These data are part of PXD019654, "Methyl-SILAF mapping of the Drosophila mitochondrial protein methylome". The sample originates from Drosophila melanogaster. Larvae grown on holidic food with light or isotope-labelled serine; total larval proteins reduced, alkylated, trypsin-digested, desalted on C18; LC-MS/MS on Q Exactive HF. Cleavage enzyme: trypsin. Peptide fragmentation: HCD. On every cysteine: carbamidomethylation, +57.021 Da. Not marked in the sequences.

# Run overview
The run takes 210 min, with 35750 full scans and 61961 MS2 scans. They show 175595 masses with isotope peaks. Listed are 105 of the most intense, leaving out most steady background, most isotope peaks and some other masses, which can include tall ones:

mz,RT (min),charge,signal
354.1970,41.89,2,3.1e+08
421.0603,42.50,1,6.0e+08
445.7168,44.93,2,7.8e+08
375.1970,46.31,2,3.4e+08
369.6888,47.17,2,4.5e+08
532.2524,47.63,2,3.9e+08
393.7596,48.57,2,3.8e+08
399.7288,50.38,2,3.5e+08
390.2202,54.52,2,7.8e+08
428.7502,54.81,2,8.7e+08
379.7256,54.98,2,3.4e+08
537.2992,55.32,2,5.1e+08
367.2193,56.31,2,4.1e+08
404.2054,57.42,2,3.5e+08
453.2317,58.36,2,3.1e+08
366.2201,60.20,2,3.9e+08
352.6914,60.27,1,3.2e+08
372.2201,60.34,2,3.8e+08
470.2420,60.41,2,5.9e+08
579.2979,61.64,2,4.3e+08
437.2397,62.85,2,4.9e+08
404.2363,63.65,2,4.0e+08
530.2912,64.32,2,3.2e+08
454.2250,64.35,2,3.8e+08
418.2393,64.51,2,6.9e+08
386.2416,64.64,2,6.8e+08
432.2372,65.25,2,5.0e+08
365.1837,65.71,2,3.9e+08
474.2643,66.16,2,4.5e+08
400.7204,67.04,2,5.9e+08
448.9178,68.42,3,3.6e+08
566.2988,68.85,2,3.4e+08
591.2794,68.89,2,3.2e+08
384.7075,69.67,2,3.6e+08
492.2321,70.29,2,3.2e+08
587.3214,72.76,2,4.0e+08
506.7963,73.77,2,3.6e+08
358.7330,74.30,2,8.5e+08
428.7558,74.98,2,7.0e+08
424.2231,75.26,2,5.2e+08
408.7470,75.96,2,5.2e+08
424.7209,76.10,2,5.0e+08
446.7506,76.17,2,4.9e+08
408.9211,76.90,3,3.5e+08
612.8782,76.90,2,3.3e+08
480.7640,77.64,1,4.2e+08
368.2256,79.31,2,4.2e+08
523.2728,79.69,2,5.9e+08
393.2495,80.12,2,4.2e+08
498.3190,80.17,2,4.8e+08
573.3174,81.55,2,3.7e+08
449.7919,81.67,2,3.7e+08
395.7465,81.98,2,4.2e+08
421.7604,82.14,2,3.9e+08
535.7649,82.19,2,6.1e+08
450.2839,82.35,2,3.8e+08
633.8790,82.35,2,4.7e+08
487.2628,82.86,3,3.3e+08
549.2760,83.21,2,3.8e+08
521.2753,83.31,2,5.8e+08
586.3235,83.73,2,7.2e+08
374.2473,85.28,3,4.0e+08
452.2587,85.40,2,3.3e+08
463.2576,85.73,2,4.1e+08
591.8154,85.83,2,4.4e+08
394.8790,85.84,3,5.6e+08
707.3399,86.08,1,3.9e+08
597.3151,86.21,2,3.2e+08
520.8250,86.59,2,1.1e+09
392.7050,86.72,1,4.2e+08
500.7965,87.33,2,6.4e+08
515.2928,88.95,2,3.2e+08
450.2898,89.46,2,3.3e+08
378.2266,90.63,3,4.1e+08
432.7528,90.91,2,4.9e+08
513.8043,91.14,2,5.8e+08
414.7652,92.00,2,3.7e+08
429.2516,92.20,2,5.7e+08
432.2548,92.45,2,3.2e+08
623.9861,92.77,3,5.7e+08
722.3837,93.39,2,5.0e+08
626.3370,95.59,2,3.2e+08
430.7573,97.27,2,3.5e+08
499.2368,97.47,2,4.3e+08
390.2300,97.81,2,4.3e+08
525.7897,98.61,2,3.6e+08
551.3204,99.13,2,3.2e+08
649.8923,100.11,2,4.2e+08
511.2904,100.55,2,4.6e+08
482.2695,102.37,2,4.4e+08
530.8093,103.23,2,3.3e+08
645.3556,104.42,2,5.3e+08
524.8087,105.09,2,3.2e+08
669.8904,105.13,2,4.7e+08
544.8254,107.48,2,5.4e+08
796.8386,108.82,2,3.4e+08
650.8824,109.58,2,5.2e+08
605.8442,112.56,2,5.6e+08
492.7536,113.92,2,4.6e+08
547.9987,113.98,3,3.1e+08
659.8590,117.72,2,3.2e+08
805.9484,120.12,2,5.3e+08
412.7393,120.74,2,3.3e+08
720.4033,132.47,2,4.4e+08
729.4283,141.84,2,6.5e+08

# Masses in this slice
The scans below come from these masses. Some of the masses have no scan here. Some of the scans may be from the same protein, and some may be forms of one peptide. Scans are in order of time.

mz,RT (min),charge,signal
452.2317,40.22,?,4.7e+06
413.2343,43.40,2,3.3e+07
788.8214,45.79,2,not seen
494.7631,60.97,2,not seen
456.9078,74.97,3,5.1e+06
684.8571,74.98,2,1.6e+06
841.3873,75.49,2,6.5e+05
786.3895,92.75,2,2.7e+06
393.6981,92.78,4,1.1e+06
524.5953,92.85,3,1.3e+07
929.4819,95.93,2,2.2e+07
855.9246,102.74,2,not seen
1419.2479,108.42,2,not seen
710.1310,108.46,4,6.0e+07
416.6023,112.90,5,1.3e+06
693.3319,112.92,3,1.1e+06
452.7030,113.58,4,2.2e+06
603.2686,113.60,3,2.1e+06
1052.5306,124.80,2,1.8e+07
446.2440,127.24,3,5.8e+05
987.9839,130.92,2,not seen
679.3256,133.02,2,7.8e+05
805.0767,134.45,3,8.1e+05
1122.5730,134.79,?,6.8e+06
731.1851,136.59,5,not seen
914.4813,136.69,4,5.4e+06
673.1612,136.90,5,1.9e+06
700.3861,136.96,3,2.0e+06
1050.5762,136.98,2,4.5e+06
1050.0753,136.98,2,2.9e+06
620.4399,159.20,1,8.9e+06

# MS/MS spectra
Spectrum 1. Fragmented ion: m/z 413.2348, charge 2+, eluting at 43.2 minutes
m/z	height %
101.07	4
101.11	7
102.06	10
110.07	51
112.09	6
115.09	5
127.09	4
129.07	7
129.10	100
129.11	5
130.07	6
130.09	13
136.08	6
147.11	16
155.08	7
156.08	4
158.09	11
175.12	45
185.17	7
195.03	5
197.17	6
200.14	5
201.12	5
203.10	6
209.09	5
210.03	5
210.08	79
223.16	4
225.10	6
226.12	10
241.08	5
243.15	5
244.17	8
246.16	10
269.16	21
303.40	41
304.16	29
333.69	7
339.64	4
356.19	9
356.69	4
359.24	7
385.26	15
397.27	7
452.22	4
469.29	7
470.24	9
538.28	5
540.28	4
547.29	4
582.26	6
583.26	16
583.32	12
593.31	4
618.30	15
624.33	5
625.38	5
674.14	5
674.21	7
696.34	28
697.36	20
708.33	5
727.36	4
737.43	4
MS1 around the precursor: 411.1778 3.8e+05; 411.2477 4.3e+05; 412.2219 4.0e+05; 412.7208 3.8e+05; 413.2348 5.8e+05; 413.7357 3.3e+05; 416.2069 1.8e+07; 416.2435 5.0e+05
Peptide call: KNINSHL
Probability correct: 0.99
Not ruled out: none close
From: Uricase (Uro, P16163)
Fragment assignments:
mz,ion
101.11,a1
110.07,H immonium
226.12,b2-NH3
243.15,b2
269.16,y2
356.19,y3
452.22,y4-H2O
470.24,y4
540.28,b5-NH3
583.32,y5
697.36,y6

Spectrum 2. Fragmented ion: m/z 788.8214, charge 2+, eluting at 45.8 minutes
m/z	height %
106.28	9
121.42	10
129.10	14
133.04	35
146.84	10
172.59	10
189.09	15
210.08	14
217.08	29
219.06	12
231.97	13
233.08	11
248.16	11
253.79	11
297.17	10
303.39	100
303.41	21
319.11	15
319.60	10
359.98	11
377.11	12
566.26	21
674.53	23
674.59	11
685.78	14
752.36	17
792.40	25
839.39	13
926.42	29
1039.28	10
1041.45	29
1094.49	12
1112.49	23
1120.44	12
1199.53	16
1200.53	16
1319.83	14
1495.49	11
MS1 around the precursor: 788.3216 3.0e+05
Peptide call: SECSADSSSVCSATK via the M+1 peak
Probability correct: 0.99
Not ruled out: none close
From: Inactive serine protease scarface (scaf, Q7K5M0)
Fragment assignments:
mz,ion
129.10,y1-H2O
133.04,C(cam) immonium
189.09,a2
217.08,b2
248.16,y2
319.11,CSA internal
377.11,b3
566.26,y5
752.36,y7
839.39,y8
926.42,y9
1041.45,y10
1094.49,y11-H2O
1112.49,y11
1199.53,y12
1200.53,y12 iso1

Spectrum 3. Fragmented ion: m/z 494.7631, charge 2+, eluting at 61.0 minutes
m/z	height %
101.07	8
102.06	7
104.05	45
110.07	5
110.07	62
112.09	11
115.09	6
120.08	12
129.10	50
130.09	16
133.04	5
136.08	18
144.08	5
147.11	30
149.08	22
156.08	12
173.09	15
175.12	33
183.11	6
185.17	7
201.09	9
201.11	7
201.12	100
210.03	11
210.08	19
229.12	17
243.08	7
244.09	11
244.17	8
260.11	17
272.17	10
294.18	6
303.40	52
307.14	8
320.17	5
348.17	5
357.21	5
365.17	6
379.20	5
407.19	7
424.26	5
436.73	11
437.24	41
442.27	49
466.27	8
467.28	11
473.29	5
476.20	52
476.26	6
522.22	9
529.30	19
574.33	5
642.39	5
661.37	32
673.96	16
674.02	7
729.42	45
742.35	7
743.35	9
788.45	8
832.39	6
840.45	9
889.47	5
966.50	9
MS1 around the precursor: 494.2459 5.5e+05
Peptide call: MQSLSPPTK
Probability correct: 0.99
Not ruled out: none close
From: Mitoferrin (mfrn, Q9VAY3)
Fragment assignments:
mz,ion
101.07,Q immonium
104.05,M immonium
129.10,y1-H2O
130.09,y1-NH3
147.11,y1
243.08,b2-NH3
260.11,b2
424.26,y4-H2O
442.27,y4
529.30,y5
642.39,y6
729.42,y7
840.45,y8-NH3

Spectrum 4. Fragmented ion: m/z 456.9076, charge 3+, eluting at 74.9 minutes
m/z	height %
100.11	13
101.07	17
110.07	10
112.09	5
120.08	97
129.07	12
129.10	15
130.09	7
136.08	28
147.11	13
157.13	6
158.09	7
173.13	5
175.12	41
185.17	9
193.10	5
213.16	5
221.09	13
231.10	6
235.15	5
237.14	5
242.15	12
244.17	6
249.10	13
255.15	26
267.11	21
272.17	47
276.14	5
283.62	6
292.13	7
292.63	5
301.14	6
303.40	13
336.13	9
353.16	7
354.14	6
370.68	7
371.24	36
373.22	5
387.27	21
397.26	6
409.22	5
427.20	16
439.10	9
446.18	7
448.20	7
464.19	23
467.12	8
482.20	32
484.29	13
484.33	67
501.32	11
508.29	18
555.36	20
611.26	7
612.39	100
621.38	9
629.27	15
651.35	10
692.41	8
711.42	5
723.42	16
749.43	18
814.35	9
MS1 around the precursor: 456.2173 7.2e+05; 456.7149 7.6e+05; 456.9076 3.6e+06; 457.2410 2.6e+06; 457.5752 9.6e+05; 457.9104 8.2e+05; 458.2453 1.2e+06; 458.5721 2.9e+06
Peptide call: EHSQFQGALVPR
Probability correct: 0.99
Not ruled out: none close
From: IP06473p (Dmel\CG14130, Q9VTP1)
Fragment assignments:
mz,ion
101.07,Q immonium
110.07,H immonium
112.09,R-NH3 immonium
120.08,F immonium
129.07,GA internal
158.09,y1-NH3
175.12,y1
185.17,LV-CO internal
213.16,LV internal
242.15,GAL internal
249.10,b2-H2O
255.15,y2-NH3
267.11,b2
272.17,y2
276.14,QF internal
336.13,b3-H2O
353.16,HSQ internal
354.14,b3
371.24,y3
464.19,b4-H2O
482.20,b4
484.33,y4
508.29,y9++
555.36,y5
611.26,b5-H2O
612.39,y6
629.27,b5
723.42,y7-NH3
814.35,b7

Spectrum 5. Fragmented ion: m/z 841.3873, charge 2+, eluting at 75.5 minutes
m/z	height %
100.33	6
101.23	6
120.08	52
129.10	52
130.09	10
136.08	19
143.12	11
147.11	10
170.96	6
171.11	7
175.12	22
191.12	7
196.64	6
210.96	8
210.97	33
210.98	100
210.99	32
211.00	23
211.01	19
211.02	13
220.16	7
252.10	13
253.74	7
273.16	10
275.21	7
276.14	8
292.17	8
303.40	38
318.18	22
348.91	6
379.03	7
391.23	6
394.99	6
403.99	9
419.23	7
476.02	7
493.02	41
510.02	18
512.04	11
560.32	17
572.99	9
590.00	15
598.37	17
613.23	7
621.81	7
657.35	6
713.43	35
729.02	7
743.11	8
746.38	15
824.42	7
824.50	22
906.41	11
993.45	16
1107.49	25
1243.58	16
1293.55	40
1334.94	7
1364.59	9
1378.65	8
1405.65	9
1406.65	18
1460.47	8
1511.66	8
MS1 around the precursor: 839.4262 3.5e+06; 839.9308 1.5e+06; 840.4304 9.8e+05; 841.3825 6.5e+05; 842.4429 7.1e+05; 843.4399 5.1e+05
Peptide call: GIFAGENSCGEGQTVR
Probability correct: 0.99
Not ruled out: none close
From: Inactive serine protease scarface (scaf, Q7K5M0)
Fragment assignments:
mz,ion
120.08,F immonium
143.12,a2
171.11,b2
175.12,y1
318.18,b3
560.32,y5
746.38,y7
906.41,y8
993.45,y9
1107.49,y10
1293.55,y12
1364.59,y13
1511.66,y14

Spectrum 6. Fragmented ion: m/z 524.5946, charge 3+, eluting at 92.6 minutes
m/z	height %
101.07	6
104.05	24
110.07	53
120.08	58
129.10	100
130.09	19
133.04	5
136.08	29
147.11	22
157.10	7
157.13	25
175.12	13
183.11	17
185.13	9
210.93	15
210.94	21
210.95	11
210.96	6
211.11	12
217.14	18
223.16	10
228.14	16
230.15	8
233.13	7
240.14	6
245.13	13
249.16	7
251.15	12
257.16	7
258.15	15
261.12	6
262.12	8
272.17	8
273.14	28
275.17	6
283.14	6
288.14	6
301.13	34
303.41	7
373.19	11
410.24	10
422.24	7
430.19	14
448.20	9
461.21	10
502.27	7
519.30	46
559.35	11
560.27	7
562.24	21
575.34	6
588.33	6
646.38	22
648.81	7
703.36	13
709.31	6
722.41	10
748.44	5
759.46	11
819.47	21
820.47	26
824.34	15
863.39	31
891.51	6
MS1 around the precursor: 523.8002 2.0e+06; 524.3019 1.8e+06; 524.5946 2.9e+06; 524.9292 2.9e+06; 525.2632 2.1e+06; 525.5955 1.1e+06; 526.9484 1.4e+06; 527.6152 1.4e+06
Peptide call: HYFNFDTKPFQK
Probability correct: 0.99
Not ruled out: none close
From: Uricase (Uro, P16163)
Fragment assignments:
mz,ion
101.07,Q immonium
110.07,H immonium
120.08,F immonium
129.10,y1-H2O
130.09,y1-NH3
136.08,Y immonium
147.11,y1
257.16,y2-H2O
258.15,y2-NH3
273.14,a2
275.17,y2
301.13,b2
373.19,PFQ internal
422.24,y3
430.19,b3-H2O
448.20,b3
502.27,y4-NH3
519.30,y4
562.24,b4
709.31,b5
748.44,y6
824.34,b6

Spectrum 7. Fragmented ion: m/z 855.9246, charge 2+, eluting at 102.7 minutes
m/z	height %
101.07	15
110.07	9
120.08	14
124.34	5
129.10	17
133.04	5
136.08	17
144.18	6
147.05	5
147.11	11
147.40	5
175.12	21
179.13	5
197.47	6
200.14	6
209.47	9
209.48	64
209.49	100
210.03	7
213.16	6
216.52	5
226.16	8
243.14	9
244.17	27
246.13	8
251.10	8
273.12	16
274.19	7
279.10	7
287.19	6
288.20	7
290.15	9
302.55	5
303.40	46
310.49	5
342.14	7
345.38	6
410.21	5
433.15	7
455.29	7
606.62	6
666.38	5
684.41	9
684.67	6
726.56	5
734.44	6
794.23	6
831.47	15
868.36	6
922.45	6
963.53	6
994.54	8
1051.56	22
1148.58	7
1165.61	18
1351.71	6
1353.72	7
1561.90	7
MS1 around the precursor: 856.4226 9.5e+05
Peptide call: SGQCLNGYFAQQLPK
Probability correct: 0.99
Not ruled out: none close
From: Inactive serine protease scarface (scaf, Q7K5M0)
Fragment assignments:
mz,ion
101.07,Q immonium
120.08,F immonium
129.10,y1-H2O
133.04,C(cam) immonium
136.08,Y immonium
147.11,y1
226.16,y2-H2O
244.17,y2
273.12,b3
433.15,b4
684.41,y6
831.47,y7
994.54,y8
1051.56,y9
1148.58,y10-NH3
1165.61,y10

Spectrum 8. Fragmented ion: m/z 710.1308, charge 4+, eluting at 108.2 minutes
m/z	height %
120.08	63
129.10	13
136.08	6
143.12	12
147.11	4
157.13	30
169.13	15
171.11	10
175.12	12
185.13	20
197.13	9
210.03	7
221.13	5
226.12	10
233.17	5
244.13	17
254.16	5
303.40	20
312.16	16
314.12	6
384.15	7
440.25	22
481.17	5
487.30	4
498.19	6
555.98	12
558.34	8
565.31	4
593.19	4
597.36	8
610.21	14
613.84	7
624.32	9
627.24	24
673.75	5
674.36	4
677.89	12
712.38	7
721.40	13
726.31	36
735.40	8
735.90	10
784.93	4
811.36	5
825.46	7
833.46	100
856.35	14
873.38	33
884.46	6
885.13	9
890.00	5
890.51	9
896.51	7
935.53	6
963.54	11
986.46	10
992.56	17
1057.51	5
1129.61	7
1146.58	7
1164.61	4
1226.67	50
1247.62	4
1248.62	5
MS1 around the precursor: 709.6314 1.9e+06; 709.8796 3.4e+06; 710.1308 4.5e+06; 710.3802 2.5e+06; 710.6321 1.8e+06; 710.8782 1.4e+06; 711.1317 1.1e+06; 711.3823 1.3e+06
Peptide call: IAPGDNNEVFIPVDKPHGTIYAQLAR via the M+2 peak
Probability correct: 0.98
Not ruled out: none close
From: Uricase (Uro, P16163)
Fragment assignments:
mz,ion
120.08,F immonium
136.08,Y immonium
157.13,a2
169.13,PV-CO internal
175.12,y1
185.13,b2
197.13,PV internal
226.12,APG internal
244.13,DK internal
312.16,PVD internal
384.15,PGDN internal
440.25,PVDK internal
487.30,y4
498.19,PGDNN internal
555.98,y15+++
558.34,y5
565.31,y10++
613.84,y11++
627.24,PGDNNE internal
674.36,PVDKPH internal
677.89,y12++
721.40,y6
735.40,y13++
735.90,y13++ iso1
784.93,y14++
811.36,b8
833.46,y15++
884.46,y24+++
890.00,y16++
890.51,y16++ iso1
935.53,y8
963.54,y17++
992.56,y9
1057.51,b10
1129.61,y10
1226.67,y11

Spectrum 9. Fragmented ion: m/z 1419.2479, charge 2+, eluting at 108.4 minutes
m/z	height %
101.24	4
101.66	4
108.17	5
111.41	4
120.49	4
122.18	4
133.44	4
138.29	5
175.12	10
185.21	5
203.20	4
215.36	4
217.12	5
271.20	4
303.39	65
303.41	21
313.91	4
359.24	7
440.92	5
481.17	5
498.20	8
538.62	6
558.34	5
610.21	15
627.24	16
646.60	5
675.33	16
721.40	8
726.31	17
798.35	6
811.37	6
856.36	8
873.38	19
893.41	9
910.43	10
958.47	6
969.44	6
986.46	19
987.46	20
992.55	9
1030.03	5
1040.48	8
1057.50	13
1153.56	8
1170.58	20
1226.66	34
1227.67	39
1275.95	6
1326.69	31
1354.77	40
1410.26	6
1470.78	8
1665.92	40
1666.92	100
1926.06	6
Peptide call: IAPGDNNEVFIPVDKPHGTIYAQLAR via the M+2 peak
Probability correct: 0.90
Not ruled out: none close
From: Uricase (Uro, P16163)
Fragment assignments:
mz,ion
175.12,y1
359.24,y3
498.20,PGDNN internal
558.34,y5
627.24,PGDNNE internal
721.40,y6
811.37,b8
893.41,b9-NH3
910.43,b9
992.55,y9
1040.48,b10-NH3
1057.50,b10
1153.56,b11-NH3
1170.58,b11
1226.66,y11
1227.67,y11 iso1
1354.77,y12
1665.92,y15
1666.92,y15 iso1
1926.06,y17

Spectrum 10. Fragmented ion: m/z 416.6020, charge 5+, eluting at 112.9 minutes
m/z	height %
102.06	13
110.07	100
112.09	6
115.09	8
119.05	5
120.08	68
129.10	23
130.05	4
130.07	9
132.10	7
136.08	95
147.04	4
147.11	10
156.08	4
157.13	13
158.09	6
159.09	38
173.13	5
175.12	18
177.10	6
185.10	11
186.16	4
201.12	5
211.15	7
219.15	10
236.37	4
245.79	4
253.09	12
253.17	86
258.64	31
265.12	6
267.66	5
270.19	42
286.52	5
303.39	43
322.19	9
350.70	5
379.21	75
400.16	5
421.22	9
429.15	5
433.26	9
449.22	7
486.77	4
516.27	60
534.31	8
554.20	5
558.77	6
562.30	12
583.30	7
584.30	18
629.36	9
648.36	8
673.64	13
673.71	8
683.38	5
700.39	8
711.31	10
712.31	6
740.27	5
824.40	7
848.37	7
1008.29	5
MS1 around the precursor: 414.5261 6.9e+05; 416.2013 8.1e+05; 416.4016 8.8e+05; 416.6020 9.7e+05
Peptide call: LRYEFDHWDDAIHGFR via the M+2 peak
Probability correct: 0.99
Not ruled out: none close
From: IP06473p (Dmel\CG14130, Q9VTP1)
Fragment assignments:
mz,ion
102.06,E immonium
110.07,H immonium
112.09,R-NH3 immonium
120.08,F immonium
136.08,Y immonium
158.09,y1-NH3
159.09,W immonium
175.12,y1
253.09,DH internal
253.17,b2-NH3
258.64,y4++
270.19,b2
322.19,y2
350.70,y6++
379.21,y3
400.16,FDH internal
433.26,b3
449.22,RYE internal
516.27,y4
534.31,a4
554.20,DHWD internal
558.77,y9++
562.30,b4
629.36,y5
700.39,y6
824.40,b6

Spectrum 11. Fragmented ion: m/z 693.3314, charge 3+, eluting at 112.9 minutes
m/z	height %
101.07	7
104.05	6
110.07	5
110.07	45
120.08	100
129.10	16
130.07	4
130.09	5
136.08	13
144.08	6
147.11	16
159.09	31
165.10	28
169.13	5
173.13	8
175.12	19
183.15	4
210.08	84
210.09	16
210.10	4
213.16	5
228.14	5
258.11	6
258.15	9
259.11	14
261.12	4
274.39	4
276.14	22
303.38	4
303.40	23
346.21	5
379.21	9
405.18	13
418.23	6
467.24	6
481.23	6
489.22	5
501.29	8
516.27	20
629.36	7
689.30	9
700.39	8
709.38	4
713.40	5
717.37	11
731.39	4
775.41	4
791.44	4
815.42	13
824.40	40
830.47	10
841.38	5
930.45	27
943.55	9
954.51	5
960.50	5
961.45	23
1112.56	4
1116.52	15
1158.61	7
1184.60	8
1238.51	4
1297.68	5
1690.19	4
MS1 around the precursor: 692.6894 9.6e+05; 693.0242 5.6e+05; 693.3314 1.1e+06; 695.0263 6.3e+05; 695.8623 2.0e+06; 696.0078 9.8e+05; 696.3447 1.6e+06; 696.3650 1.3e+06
Peptide call: LRYEFDHWDDAIHGFR via the M+1 peak
Probability correct: 0.99
Not ruled out: none close
From: IP06473p (Dmel\CG14130, Q9VTP1)
Fragment assignments:
mz,ion
110.07,H immonium
120.08,F immonium
136.08,Y immonium
159.09,W immonium
175.12,y1
379.21,y3
481.23,b7++
516.27,y4
629.36,y5
689.30,b10++
700.39,y6
709.38,b5
815.42,y7
824.40,b6
841.38,b13-NH3++
930.45,y8
961.45,b7
1116.52,y9

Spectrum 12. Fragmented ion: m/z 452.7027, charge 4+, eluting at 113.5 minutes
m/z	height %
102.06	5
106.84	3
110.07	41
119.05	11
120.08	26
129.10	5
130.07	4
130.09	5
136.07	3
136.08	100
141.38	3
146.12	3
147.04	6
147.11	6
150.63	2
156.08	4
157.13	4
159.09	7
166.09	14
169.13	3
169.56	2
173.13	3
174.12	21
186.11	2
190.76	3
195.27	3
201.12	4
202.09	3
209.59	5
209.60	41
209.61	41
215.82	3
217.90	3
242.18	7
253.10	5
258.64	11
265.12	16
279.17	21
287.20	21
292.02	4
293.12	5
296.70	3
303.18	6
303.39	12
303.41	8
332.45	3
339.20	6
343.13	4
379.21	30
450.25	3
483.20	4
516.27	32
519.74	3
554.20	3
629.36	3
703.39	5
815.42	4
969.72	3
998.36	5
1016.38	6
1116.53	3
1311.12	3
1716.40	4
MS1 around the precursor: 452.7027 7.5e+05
Peptide call: YEFDHWDDAIHGFR
Probability correct: 0.90
Not ruled out: none close
From: IP06473p (Dmel\CG14130, Q9VTP1)
Fragment assignments:
mz,ion
102.06,E immonium
110.07,H immonium
120.08,F immonium
136.08,Y immonium
159.09,W immonium
253.10,DH internal
258.64,y4++
265.12,a2
293.12,b2
379.21,y3
516.27,y4
554.20,DHWD internal
629.36,y5
815.42,y7
1116.53,y9

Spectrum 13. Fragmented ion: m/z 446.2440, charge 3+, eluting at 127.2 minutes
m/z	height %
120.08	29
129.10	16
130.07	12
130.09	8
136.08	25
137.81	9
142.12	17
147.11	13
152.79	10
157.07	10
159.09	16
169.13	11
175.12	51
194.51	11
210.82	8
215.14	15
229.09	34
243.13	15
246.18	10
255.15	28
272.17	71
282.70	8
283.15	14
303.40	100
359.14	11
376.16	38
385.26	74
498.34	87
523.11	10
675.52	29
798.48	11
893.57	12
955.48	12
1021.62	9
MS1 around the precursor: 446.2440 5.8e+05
Peptide call: NNFYADILLPR via the M+1 peak
Probability correct: 0.99
Not ruled out: none close
From: IP06473p (Dmel\CG14130, Q9VTP1)
Fragment assignments:
mz,ion
120.08,F immonium
136.08,Y immonium
175.12,y1
229.09,b2
255.15,y2-NH3
272.17,y2
359.14,b3-NH3
376.16,b3
385.26,y3
498.34,y4

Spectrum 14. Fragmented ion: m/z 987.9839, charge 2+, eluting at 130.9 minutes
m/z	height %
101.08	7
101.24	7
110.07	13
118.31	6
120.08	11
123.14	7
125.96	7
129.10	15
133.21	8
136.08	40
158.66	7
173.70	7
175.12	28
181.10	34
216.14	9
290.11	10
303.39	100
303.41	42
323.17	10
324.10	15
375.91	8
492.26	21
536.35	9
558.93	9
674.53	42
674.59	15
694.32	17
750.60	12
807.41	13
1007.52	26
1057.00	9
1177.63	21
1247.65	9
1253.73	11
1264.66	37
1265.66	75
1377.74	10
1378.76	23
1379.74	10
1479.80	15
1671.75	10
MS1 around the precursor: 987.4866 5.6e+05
Peptide call: YCGNTISGISLLSDSVMR via the M+2 peak
Probability correct: 0.95
Not ruled out: none close
From: IP06473p (Dmel\CG14130, Q9VTP1)
Fragment assignments:
mz,ion
136.08,Y immonium
175.12,y1
324.10,b2
492.26,y4
694.32,y6
807.41,y7
1007.52,y9
1177.63,y11
1247.65,y12-NH3
1264.66,y12
1265.66,y12 iso1
1377.74,y13

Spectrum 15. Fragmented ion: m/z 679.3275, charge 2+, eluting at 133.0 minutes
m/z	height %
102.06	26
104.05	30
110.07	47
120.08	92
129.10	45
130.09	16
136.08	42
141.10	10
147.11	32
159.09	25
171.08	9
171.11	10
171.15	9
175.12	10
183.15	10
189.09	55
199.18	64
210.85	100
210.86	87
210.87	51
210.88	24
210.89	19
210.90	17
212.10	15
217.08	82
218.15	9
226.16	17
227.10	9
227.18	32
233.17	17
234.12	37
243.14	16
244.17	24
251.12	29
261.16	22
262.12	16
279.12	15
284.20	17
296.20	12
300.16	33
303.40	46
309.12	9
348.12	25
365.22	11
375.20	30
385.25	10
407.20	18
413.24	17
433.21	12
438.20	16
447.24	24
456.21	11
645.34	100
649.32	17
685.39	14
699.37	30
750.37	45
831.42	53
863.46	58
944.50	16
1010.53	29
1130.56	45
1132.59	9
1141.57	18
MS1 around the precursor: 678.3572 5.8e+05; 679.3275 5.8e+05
Peptide call: SEMFLTELMEK
Probability correct: 0.99
Not ruled out: none close
From: Protein seele (sel, Q7JXF7)
Fragment assignments:
mz,ion
102.06,E immonium
104.05,M immonium
120.08,F immonium
129.10,y1-H2O
130.09,y1-NH3
147.11,y1
189.09,a2
217.08,b2
348.12,b3
407.20,y3
649.32,y5
750.37,y6
863.46,y7
1010.53,y8
1141.57,y9

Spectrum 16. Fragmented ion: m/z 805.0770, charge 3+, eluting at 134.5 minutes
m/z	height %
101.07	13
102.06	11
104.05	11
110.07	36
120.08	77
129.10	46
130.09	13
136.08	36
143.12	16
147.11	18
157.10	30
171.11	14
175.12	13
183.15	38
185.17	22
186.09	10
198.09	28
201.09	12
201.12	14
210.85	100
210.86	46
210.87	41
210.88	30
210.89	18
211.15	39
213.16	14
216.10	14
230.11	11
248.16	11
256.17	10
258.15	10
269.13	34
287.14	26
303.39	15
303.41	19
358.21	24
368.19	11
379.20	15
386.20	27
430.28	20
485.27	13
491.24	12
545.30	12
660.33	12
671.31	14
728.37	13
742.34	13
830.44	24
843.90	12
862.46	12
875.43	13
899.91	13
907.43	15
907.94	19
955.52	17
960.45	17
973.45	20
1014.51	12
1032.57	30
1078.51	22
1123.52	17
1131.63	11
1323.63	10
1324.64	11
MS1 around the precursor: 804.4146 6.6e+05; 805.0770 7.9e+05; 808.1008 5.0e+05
Peptide call: GASAVVLGAGPAHSLYFAAYEMTK via the M+2 peak
Probability correct: 0.99
Not ruled out: none close
From: Mitoferrin (mfrn, Q9VAY3)
Fragment assignments:
mz,ion
101.07,a2
102.06,E immonium
104.05,M immonium
110.07,H immonium
120.08,F immonium
129.10,y1-H2O
130.09,y1-NH3
136.08,Y immonium
147.11,y1
186.09,GAG internal
198.09,b3-H2O
216.10,b3
230.11,ASA internal
248.16,y2
258.15,SAV internal
269.13,b4-H2O
287.14,b4
358.21,a5
368.19,b5-H2O
379.20,y3
386.20,b5
485.27,b6
671.31,y5
742.34,y6
907.43,y17++
907.94,y17++ iso1
960.45,y8
1123.52,y9
1323.63,y11
1324.64,y11 iso1

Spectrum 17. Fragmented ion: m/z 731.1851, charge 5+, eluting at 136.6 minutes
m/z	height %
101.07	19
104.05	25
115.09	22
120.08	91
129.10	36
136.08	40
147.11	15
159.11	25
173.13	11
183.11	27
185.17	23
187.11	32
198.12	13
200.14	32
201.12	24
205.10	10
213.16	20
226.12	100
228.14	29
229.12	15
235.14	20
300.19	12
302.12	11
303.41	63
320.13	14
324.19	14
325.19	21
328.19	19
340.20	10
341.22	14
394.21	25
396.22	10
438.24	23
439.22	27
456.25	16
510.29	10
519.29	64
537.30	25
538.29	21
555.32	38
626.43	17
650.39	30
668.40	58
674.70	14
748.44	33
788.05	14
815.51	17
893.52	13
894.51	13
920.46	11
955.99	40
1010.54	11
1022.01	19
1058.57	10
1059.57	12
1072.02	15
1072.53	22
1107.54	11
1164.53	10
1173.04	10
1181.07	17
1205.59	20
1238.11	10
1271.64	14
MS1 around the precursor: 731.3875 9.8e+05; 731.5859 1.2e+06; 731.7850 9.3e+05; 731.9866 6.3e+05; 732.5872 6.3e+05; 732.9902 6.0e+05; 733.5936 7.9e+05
Compared with scan 6, the neutral mass is about 2080.13 Da heavier. Shared peaks include scan 6's y1, y4 and y6.
Peptide call: QVLDVLPQVSVISMTMPNKHYFNFDTKPFQK
Probability correct: 0.99
Not ruled out: none close
From: Uricase (Uro, P16163)
Fragment assignments:
mz,ion
101.07,a1
104.05,M immonium
120.08,F immonium
129.10,y1-H2O
136.08,Y immonium
147.11,y1
159.11,VS-CO internal
173.13,IS-CO internal
183.11,IS-H2O internal
185.17,VL-CO internal
187.11,VS internal
198.12,PQ-CO internal
200.14,a2
201.12,IS internal
213.16,VL internal
226.12,PQ internal
228.14,b2
229.12,LD internal
300.19,SVI internal
302.12,SMT-H2O internal
320.13,SMT internal
325.19,PQV internal
328.19,VLD internal
340.20,PNK internal
341.22,b3
438.24,b4-H2O
439.22,b4-NH3
456.25,b4
519.29,y4
537.30,b5-H2O
538.29,b5-NH3
555.32,b5
650.39,b6-H2O
668.40,b6
748.44,y6
893.52,b8
920.46,y23+++
955.99,y15++
1010.54,y8
1072.02,y17++
1072.53,y17++ iso1
1107.54,y9-NH3
1181.07,y19++
1271.64,y10

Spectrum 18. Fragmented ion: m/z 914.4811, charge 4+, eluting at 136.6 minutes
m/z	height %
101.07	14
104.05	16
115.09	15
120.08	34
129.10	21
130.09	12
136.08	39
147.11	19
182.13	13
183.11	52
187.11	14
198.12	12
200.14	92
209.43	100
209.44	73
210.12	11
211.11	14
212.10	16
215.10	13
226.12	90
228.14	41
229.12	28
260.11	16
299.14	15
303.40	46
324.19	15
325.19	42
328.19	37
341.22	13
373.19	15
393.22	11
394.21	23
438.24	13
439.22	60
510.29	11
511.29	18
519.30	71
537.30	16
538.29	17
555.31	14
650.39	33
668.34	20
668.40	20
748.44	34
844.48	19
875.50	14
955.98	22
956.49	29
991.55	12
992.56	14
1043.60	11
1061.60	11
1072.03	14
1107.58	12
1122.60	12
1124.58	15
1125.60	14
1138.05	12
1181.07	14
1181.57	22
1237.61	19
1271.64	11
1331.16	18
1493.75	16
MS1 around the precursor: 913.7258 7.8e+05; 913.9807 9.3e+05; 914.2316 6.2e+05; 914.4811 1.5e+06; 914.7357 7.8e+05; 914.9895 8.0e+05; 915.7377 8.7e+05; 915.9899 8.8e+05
Peptide call: QVLDVLPQVSVISMTMPNKHYFNFDTKPFQK via the M+3 peak
Probability correct: 0.90
Not ruled out: none close
From: Uricase (Uro, P16163)
Fragment assignments:
mz,ion
101.07,a1
104.05,M immonium
120.08,F immonium
129.10,y1-H2O
130.09,y1-NH3
136.08,Y immonium
147.11,y1
187.11,VS internal
198.12,PQ-CO internal
200.14,a2
210.12,b2-H2O
211.11,b2-NH3
212.10,PN internal
215.10,DV internal
226.12,PQ internal
228.14,b2
229.12,LD internal
325.19,PQV internal
328.19,VLD internal
341.22,b3
373.19,PFQ internal
438.24,b4-H2O
439.22,b4-NH3
511.29,PQVSV internal
519.30,y4
537.30,b5-H2O
538.29,b5-NH3
555.31,b5
650.39,b6-H2O
668.40,b6
748.44,y6
875.50,b8-H2O
955.98,y15++
956.49,y15++ iso1
1061.60,b10-H2O
1072.03,y17++
1124.58,y9
1181.07,y19++
1181.57,y19++ iso1
1237.61,y20++
1271.64,y10

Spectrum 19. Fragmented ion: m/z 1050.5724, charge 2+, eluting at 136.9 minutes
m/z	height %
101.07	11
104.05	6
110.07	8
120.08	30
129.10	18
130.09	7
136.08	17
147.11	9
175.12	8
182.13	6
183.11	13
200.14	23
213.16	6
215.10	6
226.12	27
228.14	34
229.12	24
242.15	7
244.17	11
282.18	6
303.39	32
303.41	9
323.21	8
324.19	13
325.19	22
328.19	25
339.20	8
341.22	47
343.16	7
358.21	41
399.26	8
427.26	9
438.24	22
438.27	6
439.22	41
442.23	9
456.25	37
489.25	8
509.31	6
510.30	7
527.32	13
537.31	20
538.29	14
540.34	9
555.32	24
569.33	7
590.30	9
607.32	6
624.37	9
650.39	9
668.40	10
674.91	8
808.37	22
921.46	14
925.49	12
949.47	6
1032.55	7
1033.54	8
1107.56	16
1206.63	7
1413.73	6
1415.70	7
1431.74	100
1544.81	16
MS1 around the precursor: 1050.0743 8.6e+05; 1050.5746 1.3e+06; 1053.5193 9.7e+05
Peptide call: QVLDVLPQVSVISMTMPNK via the M+1 peak
Probability correct: 0.99
Not ruled out: none close
From: Uricase (Uro, P16163)
Fragment assignments:
mz,ion
101.07,a1
104.05,M immonium
129.10,y1-H2O
130.09,y1-NH3
147.11,y1
200.14,a2
213.16,VL internal
215.10,DV internal
226.12,PQ internal
228.14,b2
229.12,LD internal
323.21,b3-H2O
324.19,b3-NH3
325.19,PQV internal
328.19,VLD internal
339.20,LPQ internal
341.22,b3
358.21,y3
399.26,VSVI internal
427.26,VLDV internal
438.24,b4-H2O
438.27,VLPQ internal
439.22,b4-NH3
456.25,b4
489.25,y4
527.32,a5
537.31,b5-H2O
538.29,b5-NH3
555.32,b5
590.30,y5
624.37,PQVSVI internal
650.39,b6-H2O
668.40,b6
808.37,y7
921.46,y8
1107.56,y10
1206.63,y11
1413.73,y13-H2O
1431.74,y13
1544.81,y14

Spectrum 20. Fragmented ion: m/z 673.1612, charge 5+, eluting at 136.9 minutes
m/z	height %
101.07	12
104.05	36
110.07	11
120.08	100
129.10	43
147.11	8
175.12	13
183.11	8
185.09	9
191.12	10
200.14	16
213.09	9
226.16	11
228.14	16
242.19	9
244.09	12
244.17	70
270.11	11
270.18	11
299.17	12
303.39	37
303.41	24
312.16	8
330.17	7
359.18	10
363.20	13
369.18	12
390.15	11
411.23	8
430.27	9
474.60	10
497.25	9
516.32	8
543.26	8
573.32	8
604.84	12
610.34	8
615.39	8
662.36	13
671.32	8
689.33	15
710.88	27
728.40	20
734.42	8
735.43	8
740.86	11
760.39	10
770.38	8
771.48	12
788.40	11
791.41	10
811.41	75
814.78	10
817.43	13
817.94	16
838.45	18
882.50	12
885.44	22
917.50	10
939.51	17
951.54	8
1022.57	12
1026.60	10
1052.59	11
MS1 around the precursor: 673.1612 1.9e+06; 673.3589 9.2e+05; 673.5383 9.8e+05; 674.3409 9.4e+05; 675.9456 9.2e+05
Peptide call: QVAFDGAVMPYVHILDLAPDGVIKPHVDSTR via the M+1 peak
Probability correct: 0.90
Not ruled out: none close
From: IP06473p (Dmel\CG14130, Q9VTP1)
Fragment assignments:
mz,ion
101.07,a1
104.05,M immonium
110.07,H immonium
120.08,F immonium
175.12,y1
185.09,PD-CO internal
200.14,a2
213.09,PD internal
226.16,KP internal
228.14,b2
242.19,IK internal
244.09,DGA internal
270.11,PDG internal
270.18,GVI internal
299.17,b3
363.20,y3
369.18,PDGV internal
497.25,PYVH internal
543.26,b5-H2O
604.84,y11++
610.34,PYVHI internal
662.36,y12++
671.32,b7-H2O
689.33,b7
710.88,y13++
770.38,b8-H2O
788.40,b8
811.41,y7
814.78,y22+++
939.51,y8
1052.59,y9

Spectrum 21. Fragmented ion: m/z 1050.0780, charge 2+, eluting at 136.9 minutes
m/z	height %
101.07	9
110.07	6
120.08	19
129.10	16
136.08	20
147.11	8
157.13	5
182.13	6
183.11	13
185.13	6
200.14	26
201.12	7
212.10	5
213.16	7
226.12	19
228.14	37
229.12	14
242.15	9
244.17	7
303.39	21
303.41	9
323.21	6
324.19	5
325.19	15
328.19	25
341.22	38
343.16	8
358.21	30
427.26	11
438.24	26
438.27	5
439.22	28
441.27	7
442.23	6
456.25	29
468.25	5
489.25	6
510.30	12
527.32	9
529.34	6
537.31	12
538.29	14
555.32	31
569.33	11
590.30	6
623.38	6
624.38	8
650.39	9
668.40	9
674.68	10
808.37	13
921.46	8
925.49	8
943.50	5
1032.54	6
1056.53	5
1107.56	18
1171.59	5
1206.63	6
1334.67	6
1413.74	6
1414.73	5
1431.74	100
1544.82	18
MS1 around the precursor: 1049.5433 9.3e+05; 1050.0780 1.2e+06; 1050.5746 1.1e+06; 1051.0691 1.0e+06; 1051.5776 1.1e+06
Compared with scan 17, the neutral mass is about 1552.75 Da lighter. Recurring here: scan 17's b2, b3, b4, b5, b6 and y1.
Peptide call: QVLDVLPQVSVISMTMPNK
Probability correct: 0.90
Not ruled out: none close
From: Uricase (Uro, P16163)
Fragment assignments:
mz,ion
101.07,a1
129.10,y1-H2O
147.11,y1
183.11,IS-H2O internal
200.14,a2
201.12,IS internal
212.10,PN internal
213.16,VL internal
226.12,PQ internal
228.14,b2
229.12,LD internal
323.21,b3-H2O
324.19,b3-NH3
325.19,PQV internal
328.19,VLD internal
341.22,b3
358.21,y3
427.26,VLDV internal
438.24,b4-H2O
439.22,b4-NH3
441.27,LDVL internal
456.25,b4
489.25,y4
527.32,a5
537.31,b5-H2O
538.29,b5-NH3
555.32,b5
590.30,y5
624.38,PQVSVI internal
650.39,b6-H2O
668.40,b6
808.37,y7
921.46,y8
1107.56,y10
1206.63,y11
1413.74,y13-H2O
1414.73,y13-NH3
1431.74,y13
1544.82,y14

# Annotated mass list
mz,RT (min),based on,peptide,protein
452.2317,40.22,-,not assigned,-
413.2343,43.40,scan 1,KNINSHL,Uro
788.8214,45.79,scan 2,SECSADSSSVCSATK via the M+1 peak,scaf
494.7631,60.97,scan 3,MQSLSPPTK,mfrn
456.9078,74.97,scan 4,EHSQFQGALVPR,IP06473p (Q9VTP1)
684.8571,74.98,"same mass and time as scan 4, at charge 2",EHSQFQGALVPR,IP06473p (Q9VTP1)
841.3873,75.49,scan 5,GIFAGENSCGEGQTVR,scaf
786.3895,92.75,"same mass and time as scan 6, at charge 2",HYFNFDTKPFQK,Uro
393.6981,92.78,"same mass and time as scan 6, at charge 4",HYFNFDTKPFQK,Uro
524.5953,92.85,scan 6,HYFNFDTKPFQK,Uro
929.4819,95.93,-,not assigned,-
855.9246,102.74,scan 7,SGQCLNGYFAQQLPK,scaf
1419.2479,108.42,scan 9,IAPGDNNEVFIPVDKPHGTIYAQLAR via the M+2 peak,Uro
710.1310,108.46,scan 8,IAPGDNNEVFIPVDKPHGTIYAQLAR via the M+2 peak,Uro
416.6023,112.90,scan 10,LRYEFDHWDDAIHGFR via the M+2 peak,IP06473p (Q9VTP1)
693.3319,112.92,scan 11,LRYEFDHWDDAIHGFR via the M+1 peak,IP06473p (Q9VTP1)
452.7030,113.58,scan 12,YEFDHWDDAIHGFR,IP06473p (Q9VTP1)
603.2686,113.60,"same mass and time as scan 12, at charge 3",YEFDHWDDAIHGFR,IP06473p (Q9VTP1)
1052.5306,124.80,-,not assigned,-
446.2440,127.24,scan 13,NNFYADILLPR via the M+1 peak,IP06473p (Q9VTP1)
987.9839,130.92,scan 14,YCGNTISGISLLSDSVMR via the M+2 peak,IP06473p (Q9VTP1)
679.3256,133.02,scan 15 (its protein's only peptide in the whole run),SEMFLTELMEK,sel (rests on one peptide)
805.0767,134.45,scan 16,GASAVVLGAGPAHSLYFAAYEMTK via the M+2 peak,mfrn
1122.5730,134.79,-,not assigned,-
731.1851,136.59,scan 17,QVLDVLPQVSVISMTMPNKHYFNFDTKPFQK,Uro
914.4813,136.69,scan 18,QVLDVLPQVSVISMTMPNKHYFNFDTKPFQK via the M+3 peak,Uro
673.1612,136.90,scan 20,QVAFDGAVMPYVHILDLAPDGVIKPHVDSTR via the M+1 peak,IP06473p (Q9VTP1)
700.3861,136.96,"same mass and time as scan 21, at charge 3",QVLDVLPQVSVISMTMPNK,Uro
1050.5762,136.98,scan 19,QVLDVLPQVSVISMTMPNK via the M+1 peak,Uro
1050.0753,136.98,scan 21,QVLDVLPQVSVISMTMPNK,Uro
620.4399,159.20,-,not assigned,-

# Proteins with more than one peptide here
- Scans 1, 6, 8, 9, 17, 18, 19 and 21: 5 peptides of Uricase (Uro, P16163). These scans cover residues 289-352 of its 352 residues.
- Scans 2, 5 and 7: 3 peptides of Inactive serine protease scarface (scaf, Q7K5M0). These scans cover residues 93-107, 577-591 and 615-630 of its 655 residues.
- Scans 3 and 16: 2 peptides of Mitoferrin (mfrn, Q9VAY3). These scans cover residues 42-50 and 73-96 of its 379 residues.
- Scans 4, 10, 11, 12, 13, 14 and 20: 6 peptides of IP06473p (Dmel\CG14130, Q9VTP1). These scans cover residues 76-91, 111-159, 200-210 and 232-243 of its 255 residues.